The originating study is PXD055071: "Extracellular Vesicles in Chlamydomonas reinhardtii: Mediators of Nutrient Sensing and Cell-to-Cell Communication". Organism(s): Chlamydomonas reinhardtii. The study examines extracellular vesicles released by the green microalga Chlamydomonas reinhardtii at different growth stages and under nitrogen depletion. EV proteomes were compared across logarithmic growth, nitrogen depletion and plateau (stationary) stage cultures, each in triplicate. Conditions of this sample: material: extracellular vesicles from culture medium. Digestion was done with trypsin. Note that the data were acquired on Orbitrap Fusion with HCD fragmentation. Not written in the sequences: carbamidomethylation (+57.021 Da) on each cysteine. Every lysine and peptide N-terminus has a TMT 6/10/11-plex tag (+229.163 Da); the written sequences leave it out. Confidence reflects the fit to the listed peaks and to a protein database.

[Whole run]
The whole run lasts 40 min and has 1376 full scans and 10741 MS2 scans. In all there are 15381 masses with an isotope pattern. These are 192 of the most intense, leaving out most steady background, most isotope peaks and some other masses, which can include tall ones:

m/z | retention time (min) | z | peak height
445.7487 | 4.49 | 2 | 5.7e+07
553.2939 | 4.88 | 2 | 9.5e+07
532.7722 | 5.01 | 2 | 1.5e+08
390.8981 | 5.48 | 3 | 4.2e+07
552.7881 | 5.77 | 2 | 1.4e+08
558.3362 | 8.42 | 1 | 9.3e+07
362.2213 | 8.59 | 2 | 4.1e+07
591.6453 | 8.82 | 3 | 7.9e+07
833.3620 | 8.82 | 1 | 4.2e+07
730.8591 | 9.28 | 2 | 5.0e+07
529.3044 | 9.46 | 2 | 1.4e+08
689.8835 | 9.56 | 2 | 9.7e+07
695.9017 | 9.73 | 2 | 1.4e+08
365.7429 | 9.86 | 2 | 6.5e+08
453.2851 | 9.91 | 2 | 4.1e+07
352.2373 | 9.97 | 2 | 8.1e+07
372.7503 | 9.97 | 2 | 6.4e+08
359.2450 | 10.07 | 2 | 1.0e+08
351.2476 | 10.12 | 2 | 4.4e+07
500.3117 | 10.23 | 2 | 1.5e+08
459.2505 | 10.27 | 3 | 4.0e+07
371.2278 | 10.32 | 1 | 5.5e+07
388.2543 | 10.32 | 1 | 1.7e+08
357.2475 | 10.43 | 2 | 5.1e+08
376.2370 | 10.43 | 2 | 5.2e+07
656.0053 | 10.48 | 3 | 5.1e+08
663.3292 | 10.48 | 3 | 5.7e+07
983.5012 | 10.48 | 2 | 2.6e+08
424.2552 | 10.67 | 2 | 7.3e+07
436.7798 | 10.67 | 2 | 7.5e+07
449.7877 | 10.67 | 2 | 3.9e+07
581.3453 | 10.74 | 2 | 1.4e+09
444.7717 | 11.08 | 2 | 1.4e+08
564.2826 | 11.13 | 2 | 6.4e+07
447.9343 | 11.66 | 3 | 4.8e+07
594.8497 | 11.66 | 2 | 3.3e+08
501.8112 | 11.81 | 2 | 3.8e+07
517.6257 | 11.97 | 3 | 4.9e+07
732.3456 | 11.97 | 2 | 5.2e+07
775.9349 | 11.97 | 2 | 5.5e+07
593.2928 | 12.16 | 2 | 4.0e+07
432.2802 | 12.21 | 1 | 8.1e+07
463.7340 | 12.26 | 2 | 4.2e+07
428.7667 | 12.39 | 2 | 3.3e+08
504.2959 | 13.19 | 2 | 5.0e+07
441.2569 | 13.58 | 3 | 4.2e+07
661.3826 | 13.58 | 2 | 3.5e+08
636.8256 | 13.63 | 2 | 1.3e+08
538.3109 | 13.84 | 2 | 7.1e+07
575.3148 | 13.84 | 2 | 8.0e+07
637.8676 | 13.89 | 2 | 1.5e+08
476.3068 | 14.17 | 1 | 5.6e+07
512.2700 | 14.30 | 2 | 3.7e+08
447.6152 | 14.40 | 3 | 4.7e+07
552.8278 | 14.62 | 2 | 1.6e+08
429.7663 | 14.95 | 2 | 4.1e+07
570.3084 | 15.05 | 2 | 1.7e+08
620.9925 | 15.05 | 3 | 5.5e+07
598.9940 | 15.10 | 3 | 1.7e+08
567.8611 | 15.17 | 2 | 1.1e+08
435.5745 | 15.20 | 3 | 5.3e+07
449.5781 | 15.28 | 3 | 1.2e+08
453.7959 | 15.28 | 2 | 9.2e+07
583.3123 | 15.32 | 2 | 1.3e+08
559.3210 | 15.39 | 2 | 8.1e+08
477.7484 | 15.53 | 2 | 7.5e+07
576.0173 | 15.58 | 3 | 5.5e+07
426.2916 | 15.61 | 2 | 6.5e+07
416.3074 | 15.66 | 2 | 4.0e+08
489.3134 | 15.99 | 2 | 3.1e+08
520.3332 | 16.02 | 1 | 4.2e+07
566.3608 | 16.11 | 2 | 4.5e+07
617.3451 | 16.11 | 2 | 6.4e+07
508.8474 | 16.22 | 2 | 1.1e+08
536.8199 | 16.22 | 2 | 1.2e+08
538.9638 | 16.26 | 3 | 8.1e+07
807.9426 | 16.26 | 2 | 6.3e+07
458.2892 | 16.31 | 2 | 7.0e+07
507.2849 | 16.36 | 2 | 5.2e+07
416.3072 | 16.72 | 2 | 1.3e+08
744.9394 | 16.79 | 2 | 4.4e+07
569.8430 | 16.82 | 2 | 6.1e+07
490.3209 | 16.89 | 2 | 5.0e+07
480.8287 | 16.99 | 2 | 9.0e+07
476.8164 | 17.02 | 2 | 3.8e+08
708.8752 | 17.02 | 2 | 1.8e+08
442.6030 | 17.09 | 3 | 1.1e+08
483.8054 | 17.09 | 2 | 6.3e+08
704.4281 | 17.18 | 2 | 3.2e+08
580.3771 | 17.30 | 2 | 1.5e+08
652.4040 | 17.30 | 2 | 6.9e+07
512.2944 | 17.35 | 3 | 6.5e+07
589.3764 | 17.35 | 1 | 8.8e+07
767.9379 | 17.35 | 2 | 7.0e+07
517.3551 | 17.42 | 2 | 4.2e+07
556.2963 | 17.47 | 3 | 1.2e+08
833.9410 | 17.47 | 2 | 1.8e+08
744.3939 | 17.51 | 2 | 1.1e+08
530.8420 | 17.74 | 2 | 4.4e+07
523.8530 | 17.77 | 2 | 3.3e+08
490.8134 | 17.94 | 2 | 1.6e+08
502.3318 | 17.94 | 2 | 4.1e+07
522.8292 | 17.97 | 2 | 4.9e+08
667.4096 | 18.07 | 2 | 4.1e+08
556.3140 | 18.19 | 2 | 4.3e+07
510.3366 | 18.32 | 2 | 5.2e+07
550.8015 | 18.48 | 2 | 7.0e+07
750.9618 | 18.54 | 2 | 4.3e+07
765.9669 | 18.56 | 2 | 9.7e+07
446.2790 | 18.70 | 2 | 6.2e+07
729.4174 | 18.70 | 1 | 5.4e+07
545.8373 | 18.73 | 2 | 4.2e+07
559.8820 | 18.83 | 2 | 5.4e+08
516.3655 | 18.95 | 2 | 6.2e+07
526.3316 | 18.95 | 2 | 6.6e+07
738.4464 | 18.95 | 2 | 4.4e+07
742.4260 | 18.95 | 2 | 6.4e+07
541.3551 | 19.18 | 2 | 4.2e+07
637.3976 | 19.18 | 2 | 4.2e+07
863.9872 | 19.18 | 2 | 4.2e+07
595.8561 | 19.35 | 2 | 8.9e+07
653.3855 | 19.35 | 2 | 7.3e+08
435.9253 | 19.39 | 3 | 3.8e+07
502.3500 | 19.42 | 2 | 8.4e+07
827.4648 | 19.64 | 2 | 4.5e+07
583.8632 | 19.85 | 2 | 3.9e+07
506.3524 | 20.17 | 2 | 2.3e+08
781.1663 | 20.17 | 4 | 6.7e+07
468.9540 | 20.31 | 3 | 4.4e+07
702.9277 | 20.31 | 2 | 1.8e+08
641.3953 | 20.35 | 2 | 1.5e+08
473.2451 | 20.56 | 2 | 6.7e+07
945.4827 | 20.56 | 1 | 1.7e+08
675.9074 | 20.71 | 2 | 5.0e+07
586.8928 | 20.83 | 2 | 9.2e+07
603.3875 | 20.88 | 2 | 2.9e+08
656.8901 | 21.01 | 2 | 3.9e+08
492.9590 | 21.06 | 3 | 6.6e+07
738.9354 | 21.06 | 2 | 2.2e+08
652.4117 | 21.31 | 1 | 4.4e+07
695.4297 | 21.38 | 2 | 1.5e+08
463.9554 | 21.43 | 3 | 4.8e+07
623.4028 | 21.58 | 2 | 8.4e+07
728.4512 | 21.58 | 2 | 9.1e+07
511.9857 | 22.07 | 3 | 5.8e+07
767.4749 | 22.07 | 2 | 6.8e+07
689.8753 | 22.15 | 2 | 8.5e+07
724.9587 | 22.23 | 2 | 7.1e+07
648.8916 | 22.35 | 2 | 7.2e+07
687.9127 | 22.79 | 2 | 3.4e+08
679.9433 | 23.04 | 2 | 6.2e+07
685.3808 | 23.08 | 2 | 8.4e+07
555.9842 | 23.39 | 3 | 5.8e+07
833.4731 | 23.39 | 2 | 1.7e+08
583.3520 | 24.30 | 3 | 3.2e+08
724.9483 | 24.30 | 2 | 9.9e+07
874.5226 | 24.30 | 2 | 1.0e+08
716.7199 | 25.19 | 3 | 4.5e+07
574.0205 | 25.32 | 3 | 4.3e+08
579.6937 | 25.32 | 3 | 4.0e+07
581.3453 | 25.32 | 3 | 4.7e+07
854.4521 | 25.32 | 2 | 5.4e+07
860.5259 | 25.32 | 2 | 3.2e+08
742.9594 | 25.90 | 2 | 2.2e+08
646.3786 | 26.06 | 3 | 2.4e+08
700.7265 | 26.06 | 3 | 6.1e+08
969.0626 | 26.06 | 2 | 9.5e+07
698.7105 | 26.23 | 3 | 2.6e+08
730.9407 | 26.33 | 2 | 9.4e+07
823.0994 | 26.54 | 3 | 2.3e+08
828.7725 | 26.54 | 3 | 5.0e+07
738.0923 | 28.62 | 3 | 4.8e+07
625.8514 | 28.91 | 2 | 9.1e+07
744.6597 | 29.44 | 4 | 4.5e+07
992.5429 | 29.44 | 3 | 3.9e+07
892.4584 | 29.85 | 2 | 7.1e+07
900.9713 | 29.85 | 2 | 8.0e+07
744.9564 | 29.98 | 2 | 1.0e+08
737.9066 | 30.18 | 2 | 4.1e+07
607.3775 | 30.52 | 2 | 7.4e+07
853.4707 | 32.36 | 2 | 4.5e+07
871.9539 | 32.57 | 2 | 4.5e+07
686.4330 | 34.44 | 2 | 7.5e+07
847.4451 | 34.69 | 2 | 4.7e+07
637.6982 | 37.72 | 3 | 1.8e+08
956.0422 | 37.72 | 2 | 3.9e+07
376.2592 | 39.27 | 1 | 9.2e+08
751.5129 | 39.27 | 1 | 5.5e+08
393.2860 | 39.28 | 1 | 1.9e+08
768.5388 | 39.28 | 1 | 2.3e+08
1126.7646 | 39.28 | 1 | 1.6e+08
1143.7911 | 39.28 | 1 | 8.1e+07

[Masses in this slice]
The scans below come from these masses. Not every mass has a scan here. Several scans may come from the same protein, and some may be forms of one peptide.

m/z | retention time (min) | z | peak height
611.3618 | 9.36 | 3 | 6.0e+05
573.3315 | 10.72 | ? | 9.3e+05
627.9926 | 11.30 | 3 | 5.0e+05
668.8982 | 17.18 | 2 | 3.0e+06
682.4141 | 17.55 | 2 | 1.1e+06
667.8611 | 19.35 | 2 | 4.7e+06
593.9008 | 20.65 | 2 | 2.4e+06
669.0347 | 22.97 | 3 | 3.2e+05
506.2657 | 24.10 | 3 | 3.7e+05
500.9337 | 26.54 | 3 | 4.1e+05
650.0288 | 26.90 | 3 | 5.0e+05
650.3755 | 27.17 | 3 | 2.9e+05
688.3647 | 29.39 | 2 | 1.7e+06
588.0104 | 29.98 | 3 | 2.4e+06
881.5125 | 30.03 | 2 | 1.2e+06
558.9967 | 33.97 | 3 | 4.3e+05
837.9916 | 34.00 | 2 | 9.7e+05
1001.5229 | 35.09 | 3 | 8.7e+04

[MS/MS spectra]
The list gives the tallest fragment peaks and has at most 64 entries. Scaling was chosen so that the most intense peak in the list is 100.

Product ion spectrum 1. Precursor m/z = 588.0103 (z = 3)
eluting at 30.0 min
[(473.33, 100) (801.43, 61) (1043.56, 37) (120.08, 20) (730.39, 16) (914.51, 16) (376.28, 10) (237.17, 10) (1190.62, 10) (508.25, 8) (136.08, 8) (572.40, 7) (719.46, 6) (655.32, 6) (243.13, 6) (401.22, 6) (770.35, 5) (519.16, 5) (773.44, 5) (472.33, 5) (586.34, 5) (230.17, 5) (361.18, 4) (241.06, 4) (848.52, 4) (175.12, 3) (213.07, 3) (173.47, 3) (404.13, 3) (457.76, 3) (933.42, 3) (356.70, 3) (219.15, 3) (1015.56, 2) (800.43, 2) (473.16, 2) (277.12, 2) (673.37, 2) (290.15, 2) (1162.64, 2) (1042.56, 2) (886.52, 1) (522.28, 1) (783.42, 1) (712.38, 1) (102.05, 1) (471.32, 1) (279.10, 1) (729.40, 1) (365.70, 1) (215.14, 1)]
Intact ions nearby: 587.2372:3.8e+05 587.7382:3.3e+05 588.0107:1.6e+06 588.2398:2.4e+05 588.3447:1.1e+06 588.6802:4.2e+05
ID: LGADSGALEFVPK
Conf.: almost certain, 99%
Source protein: Plastocyanin, chloroplastic (PETE, P18068)
Ions assigned: 102.05 is immonium E; 120.08 is immonium F; 215.14 is int(LE-CO); 230.17 is intact tag; 237.17 is y2^2+; 243.13 is int(LE); 277.12 is int(EF); 376.28 is y1; 471.32 is b3; 473.33 is y2; 572.40 is y3; 586.34 is b4; 673.37 is b5; 712.38 is b6-H2O; 719.46 is y4; 730.39 is b6; 773.44 is a7; 783.42 is b7-H2O; 801.43 is b7; 886.52 is a8; 914.51 is b8; 1015.56 is a9; 1043.56 is b9; 1190.62 is b10

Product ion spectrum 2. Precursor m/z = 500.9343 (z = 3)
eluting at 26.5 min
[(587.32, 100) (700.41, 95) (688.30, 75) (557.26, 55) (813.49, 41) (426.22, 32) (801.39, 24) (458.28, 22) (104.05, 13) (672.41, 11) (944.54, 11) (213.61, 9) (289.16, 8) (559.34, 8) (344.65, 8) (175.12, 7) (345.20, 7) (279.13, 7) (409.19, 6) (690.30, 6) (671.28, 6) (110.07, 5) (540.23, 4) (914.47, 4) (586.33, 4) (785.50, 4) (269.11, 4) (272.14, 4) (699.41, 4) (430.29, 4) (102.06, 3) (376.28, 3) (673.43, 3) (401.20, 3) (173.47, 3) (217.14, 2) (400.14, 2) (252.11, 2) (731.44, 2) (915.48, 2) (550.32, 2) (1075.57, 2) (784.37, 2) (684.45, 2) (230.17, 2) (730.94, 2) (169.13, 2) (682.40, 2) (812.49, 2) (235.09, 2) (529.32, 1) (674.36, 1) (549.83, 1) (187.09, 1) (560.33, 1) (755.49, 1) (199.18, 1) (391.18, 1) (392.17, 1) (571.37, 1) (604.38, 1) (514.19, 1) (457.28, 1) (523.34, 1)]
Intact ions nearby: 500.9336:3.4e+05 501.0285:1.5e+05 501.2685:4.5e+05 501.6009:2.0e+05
ID: DLELLMMHNR
Conf.: almost certain, 99%
Source protein: Uncharacterized protein (CHLRE_06g289550v5, A8J2G4)
Ions assigned: 102.06 is immonium E; 104.05 is immonium M; 110.07 is immonium H; 175.12 is y1; 213.61 is y3^2+; 230.17 is intact tag; 252.11 is int(HN); 269.11 is int(MH); 272.14 is y2-NH3; 279.13 is y4^2+; 289.16 is y2; 344.65 is y5^2+; 345.20 is b1; 400.14 is int(MMH); 401.20 is y6^2+; 409.19 is y3-NH3; 426.22 is y3; 430.29 is a2; 458.28 is b2; 514.19 is int(MMHN); 540.23 is y4-NH3; 557.26 is y4; 587.32 is b3; 671.28 is y5-NH3; 672.41 is a4; 682.40 is b4-H2O; 688.30 is y5; 700.41 is b4; 785.50 is a5; 801.39 is y6; 813.49 is b5; 914.47 is y7; 944.54 is b6; 1075.57 is b7

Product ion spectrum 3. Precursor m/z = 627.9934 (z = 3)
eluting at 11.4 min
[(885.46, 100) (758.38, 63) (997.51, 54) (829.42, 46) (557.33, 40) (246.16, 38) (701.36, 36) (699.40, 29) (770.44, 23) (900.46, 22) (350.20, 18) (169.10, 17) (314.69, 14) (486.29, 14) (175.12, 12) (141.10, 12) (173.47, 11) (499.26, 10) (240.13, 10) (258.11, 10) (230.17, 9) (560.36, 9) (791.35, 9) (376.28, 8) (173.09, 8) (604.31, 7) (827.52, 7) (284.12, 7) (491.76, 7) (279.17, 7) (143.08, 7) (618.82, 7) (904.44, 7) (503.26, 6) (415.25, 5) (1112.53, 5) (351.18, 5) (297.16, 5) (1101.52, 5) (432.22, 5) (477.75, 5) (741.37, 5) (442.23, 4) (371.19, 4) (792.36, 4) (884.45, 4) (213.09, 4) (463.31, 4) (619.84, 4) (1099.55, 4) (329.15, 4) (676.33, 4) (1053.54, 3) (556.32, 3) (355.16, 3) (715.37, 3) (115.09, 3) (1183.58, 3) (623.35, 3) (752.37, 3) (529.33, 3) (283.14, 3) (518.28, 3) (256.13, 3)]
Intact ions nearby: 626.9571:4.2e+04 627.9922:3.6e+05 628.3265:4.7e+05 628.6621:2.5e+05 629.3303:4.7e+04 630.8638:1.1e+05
ID: ANAAAAADPAAGPTAADAR
Conf.: almost certain, 99%
Source protein: Importin N-terminal domain-containing protein (CHLRE_13g562450v5, A0A2K3CZ13)
Ions assigned: 115.09 is int(AA-CO); 141.10 is int(PA-CO); 143.08 is int(AA); 169.10 is int(PA); 173.09 is int(TA); 175.12 is y1; 213.09 is int(DP); 230.17 is intact tag; 240.13 is int(PAA); 246.16 is y2; 256.13 is int(GPT); 258.11 is int(AAD); 284.12 is int(ADP); 297.16 is int(PAAG); 329.15 is int(AAAD); 351.18 is y7^2+; 415.25 is b2; 432.22 is y4; 486.29 is b3; 499.26 is y11^2+; 503.26 is y5; 529.33 is a4; 557.33 is b4; 604.31 is y6; 699.40 is b6; 701.36 is y7; 758.38 is y8; 770.44 is b7; 829.42 is y9; 885.46 is b8; 900.46 is y10; 997.51 is y11; 1112.53 is y12; 1183.58 is y13

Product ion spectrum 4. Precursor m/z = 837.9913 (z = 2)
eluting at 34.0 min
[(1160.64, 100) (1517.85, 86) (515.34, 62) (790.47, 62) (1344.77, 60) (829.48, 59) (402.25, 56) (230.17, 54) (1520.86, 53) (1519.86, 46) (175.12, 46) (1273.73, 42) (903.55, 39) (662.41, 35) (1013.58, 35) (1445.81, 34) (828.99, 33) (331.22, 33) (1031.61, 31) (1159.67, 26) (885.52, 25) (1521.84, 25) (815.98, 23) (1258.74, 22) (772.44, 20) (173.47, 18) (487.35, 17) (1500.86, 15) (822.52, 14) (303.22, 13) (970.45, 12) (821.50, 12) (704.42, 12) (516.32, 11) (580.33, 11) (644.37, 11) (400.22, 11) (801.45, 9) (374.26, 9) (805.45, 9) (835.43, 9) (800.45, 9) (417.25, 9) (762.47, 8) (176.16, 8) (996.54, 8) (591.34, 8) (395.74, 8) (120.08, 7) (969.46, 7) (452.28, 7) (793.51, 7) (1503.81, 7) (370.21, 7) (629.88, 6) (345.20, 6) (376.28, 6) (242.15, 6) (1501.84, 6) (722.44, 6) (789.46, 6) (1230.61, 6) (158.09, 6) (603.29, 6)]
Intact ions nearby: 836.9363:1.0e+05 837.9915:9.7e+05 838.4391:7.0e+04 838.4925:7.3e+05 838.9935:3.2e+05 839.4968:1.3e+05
ID: TAIFQLQQVLER
Conf.: almost certain, 99%
Source protein: Dynamin-related GTPase (CHLRE_02g079550v5, A0A2K3E0G2)
Ions assigned: 120.08 is immonium F; 158.09 is y1-NH3; 175.12 is y1; 230.17 is intact tag; 242.15 is int(QL); 303.22 is a1; 331.22 is b1; 370.21 is int(QLQ); 374.26 is a2; 400.22 is y3-NH3; 402.25 is b2; 417.25 is y3; 487.35 is a3; 515.34 is b3; 644.37 is y5; 662.41 is b4; 762.47 is a5; 772.44 is y6; 790.47 is b5; 828.99 is parent-H2O^2+; 829.48 is parent-NH3^2+; 885.52 is y7; 903.55 is b6; 996.54 is y8-NH3; 1013.58 is y8; 1031.61 is b7; 1159.67 is b8; 1160.64 is y9; 1258.74 is b9; 1273.73 is y10; 1344.77 is y11; 1500.86 is b11

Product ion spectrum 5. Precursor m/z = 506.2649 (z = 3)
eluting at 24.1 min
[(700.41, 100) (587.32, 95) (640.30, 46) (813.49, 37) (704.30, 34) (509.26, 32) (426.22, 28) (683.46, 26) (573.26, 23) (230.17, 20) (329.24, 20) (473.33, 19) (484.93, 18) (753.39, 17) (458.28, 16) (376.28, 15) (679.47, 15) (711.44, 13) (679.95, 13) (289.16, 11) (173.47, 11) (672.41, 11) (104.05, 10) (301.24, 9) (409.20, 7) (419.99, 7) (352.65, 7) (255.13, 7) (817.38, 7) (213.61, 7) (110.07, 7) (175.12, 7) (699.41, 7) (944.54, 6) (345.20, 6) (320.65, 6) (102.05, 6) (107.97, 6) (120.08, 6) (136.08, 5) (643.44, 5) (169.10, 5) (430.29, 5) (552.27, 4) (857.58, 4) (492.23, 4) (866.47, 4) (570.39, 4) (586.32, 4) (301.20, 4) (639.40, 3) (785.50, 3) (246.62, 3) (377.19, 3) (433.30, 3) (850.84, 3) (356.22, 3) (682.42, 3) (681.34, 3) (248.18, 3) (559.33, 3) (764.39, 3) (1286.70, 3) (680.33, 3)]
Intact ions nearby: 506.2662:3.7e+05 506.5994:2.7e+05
Compared with scan 2, this peptide measures about 15.99 Da heavier. The peaks in common include scan 2's b3, b4, b5, b6, y1, y2, y3 and y3^2+. Shifted by that mass, divided by the ion's charge: that scan's y4 to 573.26, y5 to 704.30, y5^2+ to 352.65, y6 to 817.38, y6^2+ to 409.20.
ID: DLELLMM(ox)HNR
Conf.: almost certain, 99%
Source protein: Uncharacterized protein (CHLRE_06g289550v5, A8J2G4)
Ions assigned: 102.05 is immonium E; 104.05 is immonium M; 110.07 is immonium H; 175.12 is y1; 213.61 is y3^2+; 230.17 is intact tag; 289.16 is y2; 320.65 is y5-CH4SO^2+; 345.20 is b1; 352.65 is y5^2+; 356.22 is int(LEL); 377.19 is y6-CH4SO^2+; 409.20 is y6^2+; 426.22 is y3; 430.29 is a2; 458.28 is b2; 484.93 is parent-CH4SO^3+; 509.26 is y4-CH4SO; 559.33 is a3; 573.26 is y4; 587.32 is b3; 640.30 is y5-CH4SO; 672.41 is a4; 700.41 is b4; 704.30 is y5; 753.39 is y6-CH4SO; 785.50 is a5; 813.49 is b5; 817.38 is y6; 866.47 is y7-CH4SO; 944.54 is b6

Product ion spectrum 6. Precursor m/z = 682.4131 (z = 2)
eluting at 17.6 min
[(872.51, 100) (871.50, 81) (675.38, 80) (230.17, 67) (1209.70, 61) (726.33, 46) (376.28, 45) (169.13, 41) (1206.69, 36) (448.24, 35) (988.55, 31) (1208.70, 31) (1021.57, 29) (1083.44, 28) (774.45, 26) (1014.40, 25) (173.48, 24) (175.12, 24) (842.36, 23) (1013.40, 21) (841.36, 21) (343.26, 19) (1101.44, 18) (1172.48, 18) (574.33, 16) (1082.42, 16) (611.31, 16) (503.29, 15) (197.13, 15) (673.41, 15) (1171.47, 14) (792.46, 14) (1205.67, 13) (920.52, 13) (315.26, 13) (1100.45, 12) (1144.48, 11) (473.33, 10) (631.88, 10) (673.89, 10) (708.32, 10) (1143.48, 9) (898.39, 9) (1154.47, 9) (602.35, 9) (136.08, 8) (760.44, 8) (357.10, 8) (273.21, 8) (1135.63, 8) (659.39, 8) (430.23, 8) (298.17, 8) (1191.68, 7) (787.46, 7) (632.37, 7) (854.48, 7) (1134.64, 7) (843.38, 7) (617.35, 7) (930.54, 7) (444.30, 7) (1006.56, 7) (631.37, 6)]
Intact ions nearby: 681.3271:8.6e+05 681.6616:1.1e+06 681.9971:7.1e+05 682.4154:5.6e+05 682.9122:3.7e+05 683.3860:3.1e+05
ID: ITGASTLDK
Conf.: almost certain, 99%
Source protein: Uncharacterized protein (CHLRE_06g250100v5, A8HYV3)
Ions assigned: 230.17 is intact tag; 315.26 is a1; 343.26 is b1; 376.28 is y1; 444.30 is b2; 473.33 is a3; 659.39 is b5; 673.41 is parent-H2O^2+; 760.44 is b6; 774.45 is y5-H2O; 792.46 is y5; 920.52 is y7; 988.55 is b8; 1021.57 is y8

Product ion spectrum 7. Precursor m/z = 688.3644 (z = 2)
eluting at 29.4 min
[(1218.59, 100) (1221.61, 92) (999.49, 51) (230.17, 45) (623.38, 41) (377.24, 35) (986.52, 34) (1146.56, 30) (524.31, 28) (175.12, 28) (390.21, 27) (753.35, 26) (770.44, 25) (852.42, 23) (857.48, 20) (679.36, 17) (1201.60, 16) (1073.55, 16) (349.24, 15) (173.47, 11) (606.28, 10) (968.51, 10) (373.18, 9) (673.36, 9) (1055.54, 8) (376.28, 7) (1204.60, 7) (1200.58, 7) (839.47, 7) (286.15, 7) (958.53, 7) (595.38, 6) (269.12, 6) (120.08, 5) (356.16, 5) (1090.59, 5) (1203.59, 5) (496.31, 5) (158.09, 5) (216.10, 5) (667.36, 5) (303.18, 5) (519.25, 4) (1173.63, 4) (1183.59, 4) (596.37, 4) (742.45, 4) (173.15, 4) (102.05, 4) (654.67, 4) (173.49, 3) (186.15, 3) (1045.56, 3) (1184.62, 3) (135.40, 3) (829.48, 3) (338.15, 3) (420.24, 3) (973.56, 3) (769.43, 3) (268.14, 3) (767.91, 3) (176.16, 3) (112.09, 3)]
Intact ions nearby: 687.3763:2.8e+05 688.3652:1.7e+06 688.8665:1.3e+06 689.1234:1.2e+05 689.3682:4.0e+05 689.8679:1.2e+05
ID: FFVFSESQR
Conf.: almost certain, 99%
Source protein: Dynamin-related GTPase (CHLRE_02g079550v5, A0A2K3E0G2)
Ions assigned: 102.05 is immonium E; 112.09 is immonium R-NH3; 120.08 is immonium F; 158.09 is y1-NH3; 175.12 is y1; 216.10 is int(SQ); 230.17 is intact tag; 286.15 is y2-NH3; 303.18 is y2; 349.24 is a1; 373.18 is y3-NH3; 377.24 is b1; 390.21 is y3; 496.31 is a2; 519.25 is y4; 524.31 is b2; 595.38 is a3; 606.28 is y5; 623.38 is b3; 679.36 is parent-H2O^2+; 742.45 is a4; 753.35 is y6; 770.44 is b4; 829.48 is a5; 839.47 is b5-H2O; 852.42 is y7; 857.48 is b5; 958.53 is a6; 968.51 is b6-H2O; 986.52 is b6; 999.49 is y8; 1045.56 is a7; 1055.54 is b7-H2O; 1073.55 is b7; 1183.59 is b8-H2O

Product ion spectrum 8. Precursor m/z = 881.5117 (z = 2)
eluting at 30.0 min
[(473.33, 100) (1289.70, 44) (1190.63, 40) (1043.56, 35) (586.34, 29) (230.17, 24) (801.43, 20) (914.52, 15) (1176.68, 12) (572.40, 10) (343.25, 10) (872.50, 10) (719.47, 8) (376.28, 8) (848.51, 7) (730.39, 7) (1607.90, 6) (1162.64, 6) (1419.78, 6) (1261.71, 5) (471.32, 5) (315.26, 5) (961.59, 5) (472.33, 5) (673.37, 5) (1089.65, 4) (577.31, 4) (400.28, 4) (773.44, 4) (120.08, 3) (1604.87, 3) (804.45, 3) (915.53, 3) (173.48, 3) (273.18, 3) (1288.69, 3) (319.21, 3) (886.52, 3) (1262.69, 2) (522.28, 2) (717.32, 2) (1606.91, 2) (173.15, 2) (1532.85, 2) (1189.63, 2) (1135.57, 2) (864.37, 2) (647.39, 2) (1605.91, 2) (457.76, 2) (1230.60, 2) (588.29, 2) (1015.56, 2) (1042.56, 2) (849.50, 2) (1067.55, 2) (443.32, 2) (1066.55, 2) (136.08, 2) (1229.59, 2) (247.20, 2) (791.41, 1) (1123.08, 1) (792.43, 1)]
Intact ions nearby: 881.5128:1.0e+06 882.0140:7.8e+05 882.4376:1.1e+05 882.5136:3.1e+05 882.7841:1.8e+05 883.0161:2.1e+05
Same neutral mass as scan 1, in a different charge state and at about the same time. Recurring here: scan 1's b7, b8, b9, b10, y1, y2, y3 and y4.
ID: LGADSGALEFVPK
Conf.: almost certain, 99%
Source protein: Plastocyanin, chloroplastic (PETE, P18068)
Ions assigned: 120.08 is immonium F; 230.17 is intact tag; 315.26 is a1; 343.25 is b1; 376.28 is y1; 400.28 is b2; 443.32 is a3; 471.32 is b3; 473.33 is y2; 572.40 is y3; 586.34 is b4; 673.37 is b5; 719.47 is y4; 730.39 is b6; 773.44 is a7; 801.43 is b7; 848.51 is y5; 872.50 is parent-H2O^2+; 886.52 is a8; 914.52 is b8; 961.59 is y6; 1015.56 is a9; 1043.56 is b9; 1089.65 is y8; 1176.68 is y9; 1190.63 is b10; 1261.71 is a11; 1289.70 is b11; 1419.78 is y12

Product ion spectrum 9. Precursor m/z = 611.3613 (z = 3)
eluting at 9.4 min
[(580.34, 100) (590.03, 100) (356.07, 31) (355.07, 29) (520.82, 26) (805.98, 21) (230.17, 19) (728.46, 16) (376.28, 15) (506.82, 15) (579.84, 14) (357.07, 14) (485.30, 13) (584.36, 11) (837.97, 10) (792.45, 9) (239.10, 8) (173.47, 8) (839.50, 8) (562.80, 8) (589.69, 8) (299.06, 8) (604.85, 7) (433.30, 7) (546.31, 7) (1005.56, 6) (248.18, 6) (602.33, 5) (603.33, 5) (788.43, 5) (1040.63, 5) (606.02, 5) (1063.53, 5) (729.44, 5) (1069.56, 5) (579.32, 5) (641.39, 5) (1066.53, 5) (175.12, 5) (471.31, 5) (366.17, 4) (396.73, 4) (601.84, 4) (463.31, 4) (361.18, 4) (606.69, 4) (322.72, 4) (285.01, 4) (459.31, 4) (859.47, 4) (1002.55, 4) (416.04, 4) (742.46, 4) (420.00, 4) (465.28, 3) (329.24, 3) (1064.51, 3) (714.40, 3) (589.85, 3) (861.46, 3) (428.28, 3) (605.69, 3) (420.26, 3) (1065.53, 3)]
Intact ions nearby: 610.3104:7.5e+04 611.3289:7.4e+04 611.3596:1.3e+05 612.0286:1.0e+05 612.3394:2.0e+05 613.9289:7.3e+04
ID: GKPNNAPATM(ox)K
Conf.: highly likely, 90%
Source protein: Uncharacterized protein (CHLRE_06g284600v5, A8J276)
Ions assigned: 230.17 is intact tag; 322.72 is b2^2+; 376.28 is y1; 396.73 is y5^2+; 428.28 is b4^2+; 459.31 is y2-CH4SO; 485.30 is b5^2+; 520.82 is b6^2+; 590.03 is parent-CH4SO^3+; 604.85 is b8^2+; 605.69 is parent-NH3^3+; 606.02 is parent-NH3^3+ M+1; 792.45 is y5; 1040.63 is b6

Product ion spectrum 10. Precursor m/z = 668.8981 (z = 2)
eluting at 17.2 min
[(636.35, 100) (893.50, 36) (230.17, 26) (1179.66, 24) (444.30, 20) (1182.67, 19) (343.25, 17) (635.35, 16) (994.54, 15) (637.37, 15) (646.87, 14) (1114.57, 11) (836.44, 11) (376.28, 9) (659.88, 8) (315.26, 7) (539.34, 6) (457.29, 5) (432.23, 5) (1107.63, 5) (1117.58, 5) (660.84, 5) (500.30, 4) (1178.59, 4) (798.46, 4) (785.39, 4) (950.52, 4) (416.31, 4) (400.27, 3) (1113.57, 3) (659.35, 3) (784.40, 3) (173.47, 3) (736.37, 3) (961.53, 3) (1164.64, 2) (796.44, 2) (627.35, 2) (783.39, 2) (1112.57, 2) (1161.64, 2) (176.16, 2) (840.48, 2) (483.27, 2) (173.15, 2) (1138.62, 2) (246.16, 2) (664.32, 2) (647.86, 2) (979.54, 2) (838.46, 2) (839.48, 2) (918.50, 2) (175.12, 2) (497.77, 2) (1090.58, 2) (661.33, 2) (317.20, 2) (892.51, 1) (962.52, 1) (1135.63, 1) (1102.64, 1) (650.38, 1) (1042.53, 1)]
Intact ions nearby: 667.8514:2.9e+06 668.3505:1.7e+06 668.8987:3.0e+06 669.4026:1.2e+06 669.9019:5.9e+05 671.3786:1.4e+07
ID: LTPEQYK
Conf.: about even, 50%
Source protein: Dynamin-related GTPase (CHLRE_02g079550v5, A0A2K3E0G2), if the peptide is right
Ions assigned: 230.17 is intact tag; 315.26 is a1; 343.25 is b1; 376.28 is y1; 416.31 is a2; 444.30 is b2; 497.77 is y6^2+; 539.34 is y2; 650.38 is y3-NH3; 796.44 is y4; 798.46 is b5; 893.50 is y5; 961.53 is b6; 994.54 is y6

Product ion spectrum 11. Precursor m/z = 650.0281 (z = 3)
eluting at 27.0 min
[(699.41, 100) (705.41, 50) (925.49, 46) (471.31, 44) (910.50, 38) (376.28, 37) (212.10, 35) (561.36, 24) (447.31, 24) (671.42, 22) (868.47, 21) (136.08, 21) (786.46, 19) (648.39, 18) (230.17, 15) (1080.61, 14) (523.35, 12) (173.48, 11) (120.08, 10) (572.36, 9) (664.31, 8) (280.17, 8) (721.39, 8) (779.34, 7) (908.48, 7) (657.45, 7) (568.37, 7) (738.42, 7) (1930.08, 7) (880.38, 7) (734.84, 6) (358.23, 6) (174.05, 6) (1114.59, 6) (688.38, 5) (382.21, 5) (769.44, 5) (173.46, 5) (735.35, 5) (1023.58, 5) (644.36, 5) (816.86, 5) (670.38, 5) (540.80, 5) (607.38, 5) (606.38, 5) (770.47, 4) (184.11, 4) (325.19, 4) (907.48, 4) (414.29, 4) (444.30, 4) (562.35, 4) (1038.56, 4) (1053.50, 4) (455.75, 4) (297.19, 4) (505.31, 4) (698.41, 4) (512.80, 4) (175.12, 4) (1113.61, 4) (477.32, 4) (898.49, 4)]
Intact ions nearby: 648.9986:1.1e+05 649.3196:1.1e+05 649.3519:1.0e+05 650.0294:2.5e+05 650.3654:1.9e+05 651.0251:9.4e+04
ID: GALPMPNIGYGSNAK
Conf.: almost certain, 99%
Source protein: Uncharacterized protein (CHLRE_06g289550v5, A8J2G4)
Ions assigned: 136.08 is immonium Y; 184.11 is int(PN-CO); 212.10 is int(PN); 230.17 is intact tag; 325.19 is int(PNI); 358.23 is b2; 376.28 is y1; 382.21 is int(PNIG); 447.31 is y2; 471.31 is b3; 561.36 is y3; 568.37 is b4; 644.36 is parent-NH3^3+; 648.39 is y4; 671.42 is a5; 688.38 is y5-NH3; 699.41 is b5; 705.41 is y5; 868.47 is y6; 907.48 is y7-H2O; 910.50 is b7; 925.49 is y7; 1023.58 is b8; 1080.61 is b9

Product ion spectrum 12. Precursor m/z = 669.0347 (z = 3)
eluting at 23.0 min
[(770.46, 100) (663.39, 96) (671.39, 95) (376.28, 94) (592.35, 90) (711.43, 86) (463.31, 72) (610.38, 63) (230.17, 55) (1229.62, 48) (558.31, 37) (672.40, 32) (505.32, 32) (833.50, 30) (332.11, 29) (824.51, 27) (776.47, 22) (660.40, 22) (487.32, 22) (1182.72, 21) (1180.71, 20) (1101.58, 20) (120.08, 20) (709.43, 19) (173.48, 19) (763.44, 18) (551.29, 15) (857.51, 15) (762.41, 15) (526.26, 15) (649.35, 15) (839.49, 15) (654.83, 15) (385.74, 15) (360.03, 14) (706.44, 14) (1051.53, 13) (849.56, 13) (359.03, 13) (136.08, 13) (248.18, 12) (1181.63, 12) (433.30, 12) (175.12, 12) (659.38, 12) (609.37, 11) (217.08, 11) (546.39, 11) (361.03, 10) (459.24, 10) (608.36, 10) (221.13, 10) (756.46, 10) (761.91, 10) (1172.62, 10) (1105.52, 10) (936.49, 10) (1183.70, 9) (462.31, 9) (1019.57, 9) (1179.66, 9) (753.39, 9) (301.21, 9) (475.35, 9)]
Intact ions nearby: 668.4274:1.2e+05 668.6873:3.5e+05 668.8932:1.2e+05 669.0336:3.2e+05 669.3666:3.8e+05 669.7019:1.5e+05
ID: GGDVLVSEDAGLASEK
Conf.: almost certain, 99%
Source protein: Photosystem II stability/assembly factor (CHLRE_06g273700v5, A0A2K3DNI1)
Ions assigned: 217.08 is int(SE); 230.17 is intact tag; 332.11 is int(SED); 376.28 is y1; 459.24 is b3; 505.32 is y2; 558.31 is b4; 592.35 is y3; 663.39 is y4; 671.39 is b5; 770.46 is b6; 776.47 is y5; 833.50 is y6; 839.49 is b7-H2O; 857.51 is b7; 1019.57 is y8; 1101.58 is b9; 1229.62 is b11

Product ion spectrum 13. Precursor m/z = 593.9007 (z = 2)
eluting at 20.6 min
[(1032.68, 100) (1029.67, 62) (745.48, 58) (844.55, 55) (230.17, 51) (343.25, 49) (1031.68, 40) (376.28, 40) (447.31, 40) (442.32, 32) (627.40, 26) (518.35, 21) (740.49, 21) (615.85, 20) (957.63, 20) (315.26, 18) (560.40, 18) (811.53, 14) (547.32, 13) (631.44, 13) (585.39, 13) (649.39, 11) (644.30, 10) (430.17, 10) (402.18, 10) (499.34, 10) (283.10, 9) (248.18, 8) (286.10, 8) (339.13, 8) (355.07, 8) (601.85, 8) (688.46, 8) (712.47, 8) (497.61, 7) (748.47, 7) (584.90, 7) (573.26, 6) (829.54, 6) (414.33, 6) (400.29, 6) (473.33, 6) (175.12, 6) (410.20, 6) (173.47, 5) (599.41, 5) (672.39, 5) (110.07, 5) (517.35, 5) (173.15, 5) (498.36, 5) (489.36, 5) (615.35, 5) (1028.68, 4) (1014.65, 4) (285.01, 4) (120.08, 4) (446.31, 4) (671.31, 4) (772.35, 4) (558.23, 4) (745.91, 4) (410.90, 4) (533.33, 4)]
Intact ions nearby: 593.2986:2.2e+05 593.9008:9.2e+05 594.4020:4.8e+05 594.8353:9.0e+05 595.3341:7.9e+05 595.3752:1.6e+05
ID: LVGQIAK
Conf.: almost certain, 99%
Source protein: Uncharacterized protein (CHLRE_06g250100v5, A8HYV3)
Ions assigned: 230.17 is intact tag; 315.26 is a1; 343.25 is b1; 376.28 is y1; 414.33 is a2; 442.32 is b2; 447.31 is y2; 499.34 is b3; 560.40 is y3; 584.90 is parent-H2O^2+; 585.39 is parent-NH3^2+; 599.41 is a4; 627.40 is b4; 688.46 is y4; 740.49 is b5; 745.48 is y5; 811.53 is b6; 844.55 is y6

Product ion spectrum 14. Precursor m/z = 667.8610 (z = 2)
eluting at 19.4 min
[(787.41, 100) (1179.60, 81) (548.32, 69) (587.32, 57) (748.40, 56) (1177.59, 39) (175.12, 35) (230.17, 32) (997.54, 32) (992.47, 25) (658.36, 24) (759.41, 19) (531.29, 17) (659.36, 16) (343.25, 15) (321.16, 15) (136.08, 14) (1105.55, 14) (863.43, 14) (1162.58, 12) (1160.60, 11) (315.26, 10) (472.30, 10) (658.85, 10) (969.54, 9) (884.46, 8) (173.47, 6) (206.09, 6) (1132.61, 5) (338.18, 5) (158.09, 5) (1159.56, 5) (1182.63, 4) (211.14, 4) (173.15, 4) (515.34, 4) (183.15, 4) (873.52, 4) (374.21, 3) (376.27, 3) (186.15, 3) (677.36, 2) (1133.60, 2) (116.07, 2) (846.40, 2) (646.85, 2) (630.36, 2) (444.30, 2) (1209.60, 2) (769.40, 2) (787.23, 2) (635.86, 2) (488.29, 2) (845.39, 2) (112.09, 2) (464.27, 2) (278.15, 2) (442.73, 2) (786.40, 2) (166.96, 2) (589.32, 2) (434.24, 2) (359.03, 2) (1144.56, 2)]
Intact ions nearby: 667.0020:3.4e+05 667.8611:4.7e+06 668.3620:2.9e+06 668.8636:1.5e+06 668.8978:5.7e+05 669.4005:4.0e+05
ID: LEDAEPLYR
Conf.: almost certain, 99%
Source protein: Uncharacterized protein (CHLRE_12g495250v5, A0A2K3D212)
Ions assigned: 112.09 is immonium R-NH3; 136.08 is immonium Y; 158.09 is y1-NH3; 175.12 is y1; 183.15 is int(PL-CO); 211.14 is int(PL); 230.17 is intact tag; 315.26 is a1; 321.16 is y2-NH3; 338.18 is y2; 343.25 is b1; 374.21 is int(PLY); 434.24 is y3-NH3; 444.30 is a2; 472.30 is b2; 531.29 is y4-NH3; 548.32 is y4; 587.32 is b3; 658.36 is b4; 658.85 is parent-H2O^2+; 677.36 is y5; 748.40 is y6; 759.41 is a5; 769.40 is b5-H2O; 787.41 is b5; 846.40 is y7-NH3; 863.43 is y7; 884.46 is b6; 969.54 is a7; 992.47 is y8; 997.54 is b7; 1132.61 is a8; 1160.60 is b8

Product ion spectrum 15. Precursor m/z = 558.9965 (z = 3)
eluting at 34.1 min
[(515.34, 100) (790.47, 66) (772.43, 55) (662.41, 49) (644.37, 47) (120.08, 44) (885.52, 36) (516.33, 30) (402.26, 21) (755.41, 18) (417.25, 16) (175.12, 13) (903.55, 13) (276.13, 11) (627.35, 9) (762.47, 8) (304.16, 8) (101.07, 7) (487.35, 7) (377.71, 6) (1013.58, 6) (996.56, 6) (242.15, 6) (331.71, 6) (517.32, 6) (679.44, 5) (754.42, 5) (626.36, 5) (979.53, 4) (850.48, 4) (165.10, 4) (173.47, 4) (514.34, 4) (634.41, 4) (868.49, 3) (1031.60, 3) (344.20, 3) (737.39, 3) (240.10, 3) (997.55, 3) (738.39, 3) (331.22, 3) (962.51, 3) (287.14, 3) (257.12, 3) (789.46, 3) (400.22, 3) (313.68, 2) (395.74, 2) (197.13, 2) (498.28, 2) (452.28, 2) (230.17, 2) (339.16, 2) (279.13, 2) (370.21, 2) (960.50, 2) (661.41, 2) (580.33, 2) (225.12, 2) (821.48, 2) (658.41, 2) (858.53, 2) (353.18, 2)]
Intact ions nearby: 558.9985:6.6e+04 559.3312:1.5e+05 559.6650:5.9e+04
The same neutral mass as scan 4, at another charge and at about the same time. Shared peaks include that scan's b5, b6, y1, y3, y5, y6, y7 and y8.
ID: TAIFQLQQVLER
Conf.: almost certain, 99%
Source protein: Dynamin-related GTPase (CHLRE_02g079550v5, A0A2K3E0G2)
Ions assigned: 101.07 is immonium Q; 120.08 is immonium F; 175.12 is y1; 230.17 is intact tag; 242.15 is int(QL); 257.12 is int(QQ); 276.13 is int(FQ); 287.14 is y2-NH3; 304.16 is y2; 313.68 is y5-H2O^2+; 331.22 is b1; 370.21 is int(QLQ); 377.71 is y6-H2O^2+; 400.22 is y3-NH3; 402.26 is b2; 417.25 is y3; 487.35 is a3; 498.28 is y8-H2O^2+; 515.34 is b3; 626.36 is y5-H2O; 627.35 is y5-NH3; 634.41 is a4; 644.37 is y5; 662.41 is b4; 754.42 is y6-H2O; 755.41 is y6-NH3; 762.47 is a5; 772.43 is y6; 790.47 is b5; 868.49 is y7-NH3; 885.52 is y7; 903.55 is b6; 996.56 is y8-NH3; 1013.58 is y8

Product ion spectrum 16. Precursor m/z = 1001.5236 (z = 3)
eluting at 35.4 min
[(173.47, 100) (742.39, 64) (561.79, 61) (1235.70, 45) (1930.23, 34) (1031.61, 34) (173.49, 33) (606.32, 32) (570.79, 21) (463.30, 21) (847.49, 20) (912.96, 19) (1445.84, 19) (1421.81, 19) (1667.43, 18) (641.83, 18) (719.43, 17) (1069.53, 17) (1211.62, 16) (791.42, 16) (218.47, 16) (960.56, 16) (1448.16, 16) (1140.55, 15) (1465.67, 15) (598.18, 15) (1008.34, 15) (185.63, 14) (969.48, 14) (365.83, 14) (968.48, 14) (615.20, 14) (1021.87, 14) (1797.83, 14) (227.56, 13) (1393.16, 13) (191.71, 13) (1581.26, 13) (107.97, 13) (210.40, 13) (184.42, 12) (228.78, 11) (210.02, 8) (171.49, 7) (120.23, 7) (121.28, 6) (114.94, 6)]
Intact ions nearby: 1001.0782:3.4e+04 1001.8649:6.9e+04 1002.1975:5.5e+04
ID: AAGPTDPETAAALDAWGFALQQQSK
Conf.: highly likely, 90%
Source protein: Uncharacterized protein (CHLRE_12g495250v5, A0A2K3D212)
Ions assigned: 463.30 is y2; 719.43 is y4; 742.39 is b6; 847.49 is y5; 960.56 is y6; 968.48 is b8; 969.48 is b8 M+1; 1031.61 is y7; 1069.53 is b9; 1211.62 is b11; 1235.70 is y9

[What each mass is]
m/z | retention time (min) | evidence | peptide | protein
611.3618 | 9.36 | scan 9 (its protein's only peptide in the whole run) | GKPNNAPATM(ox)K | Uncharacterized protein (A8J276) (rests on one peptide)
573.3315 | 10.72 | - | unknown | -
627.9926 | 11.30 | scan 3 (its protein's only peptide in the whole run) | ANAAAAADPAAGPTAADAR | Importin N-terminal domain-containing protein (A0A2K3CZ13) (rests on one peptide)
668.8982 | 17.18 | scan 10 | LTPEQYK (uncertain) | Dynamin-related GTPase (A0A2K3E0G2), if the peptide is right
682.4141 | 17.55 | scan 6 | ITGASTLDK | Uncharacterized protein (A8HYV3)
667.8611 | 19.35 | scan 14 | LEDAEPLYR | Uncharacterized protein (A0A2K3D212)
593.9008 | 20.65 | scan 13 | LVGQIAK | Uncharacterized protein (A8HYV3)
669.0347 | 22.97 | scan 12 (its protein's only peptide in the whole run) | GGDVLVSEDAGLASEK | Photosystem II stability/assembly factor (A0A2K3DNI1) (rests on one peptide)
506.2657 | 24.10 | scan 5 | DLELLMM(ox)HNR | Uncharacterized protein (A8J2G4)
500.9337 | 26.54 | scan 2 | DLELLMMHNR | Uncharacterized protein (A8J2G4)
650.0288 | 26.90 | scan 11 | GALPMPNIGYGSNAK | Uncharacterized protein (A8J2G4)
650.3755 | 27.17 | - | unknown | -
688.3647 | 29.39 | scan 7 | FFVFSESQR | Dynamin-related GTPase (A0A2K3E0G2)
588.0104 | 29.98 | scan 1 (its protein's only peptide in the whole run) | LGADSGALEFVPK | PETE (rests on one peptide)
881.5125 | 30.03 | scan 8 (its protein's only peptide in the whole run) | LGADSGALEFVPK | PETE (rests on one peptide)
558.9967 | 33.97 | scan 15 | TAIFQLQQVLER | Dynamin-related GTPase (A0A2K3E0G2)
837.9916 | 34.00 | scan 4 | TAIFQLQQVLER | Dynamin-related GTPase (A0A2K3E0G2)
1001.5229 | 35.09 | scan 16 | AAGPTDPETAAALDAWGFALQQQSK | Uncharacterized protein (A0A2K3D212)

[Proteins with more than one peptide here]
- Scans 2, 5 and 11: 2 peptides of Uncharacterized protein (CHLRE_06g289550v5, A8J2G4). These scans cover residues 49-63 and 82-91 of its 133 residues.
- Scans 4, 7 and 15: 2 peptides of Dynamin-related GTPase (CHLRE_02g079550v5, A0A2K3E0G2). These scans cover residues 338-346 and 674-685 of its 868 residues. Scan 10 may belong here too.
- Scans 6 and 13: 2 peptides of Uncharacterized protein (CHLRE_06g250100v5, A8HYV3). These scans cover residues 88-94 and 535-543 of its 679 residues.
- Scans 14 and 16: 2 peptides of Uncharacterized protein (CHLRE_12g495250v5, A0A2K3D212). These scans cover residues 455-479 and 564-572 of its 730 residues.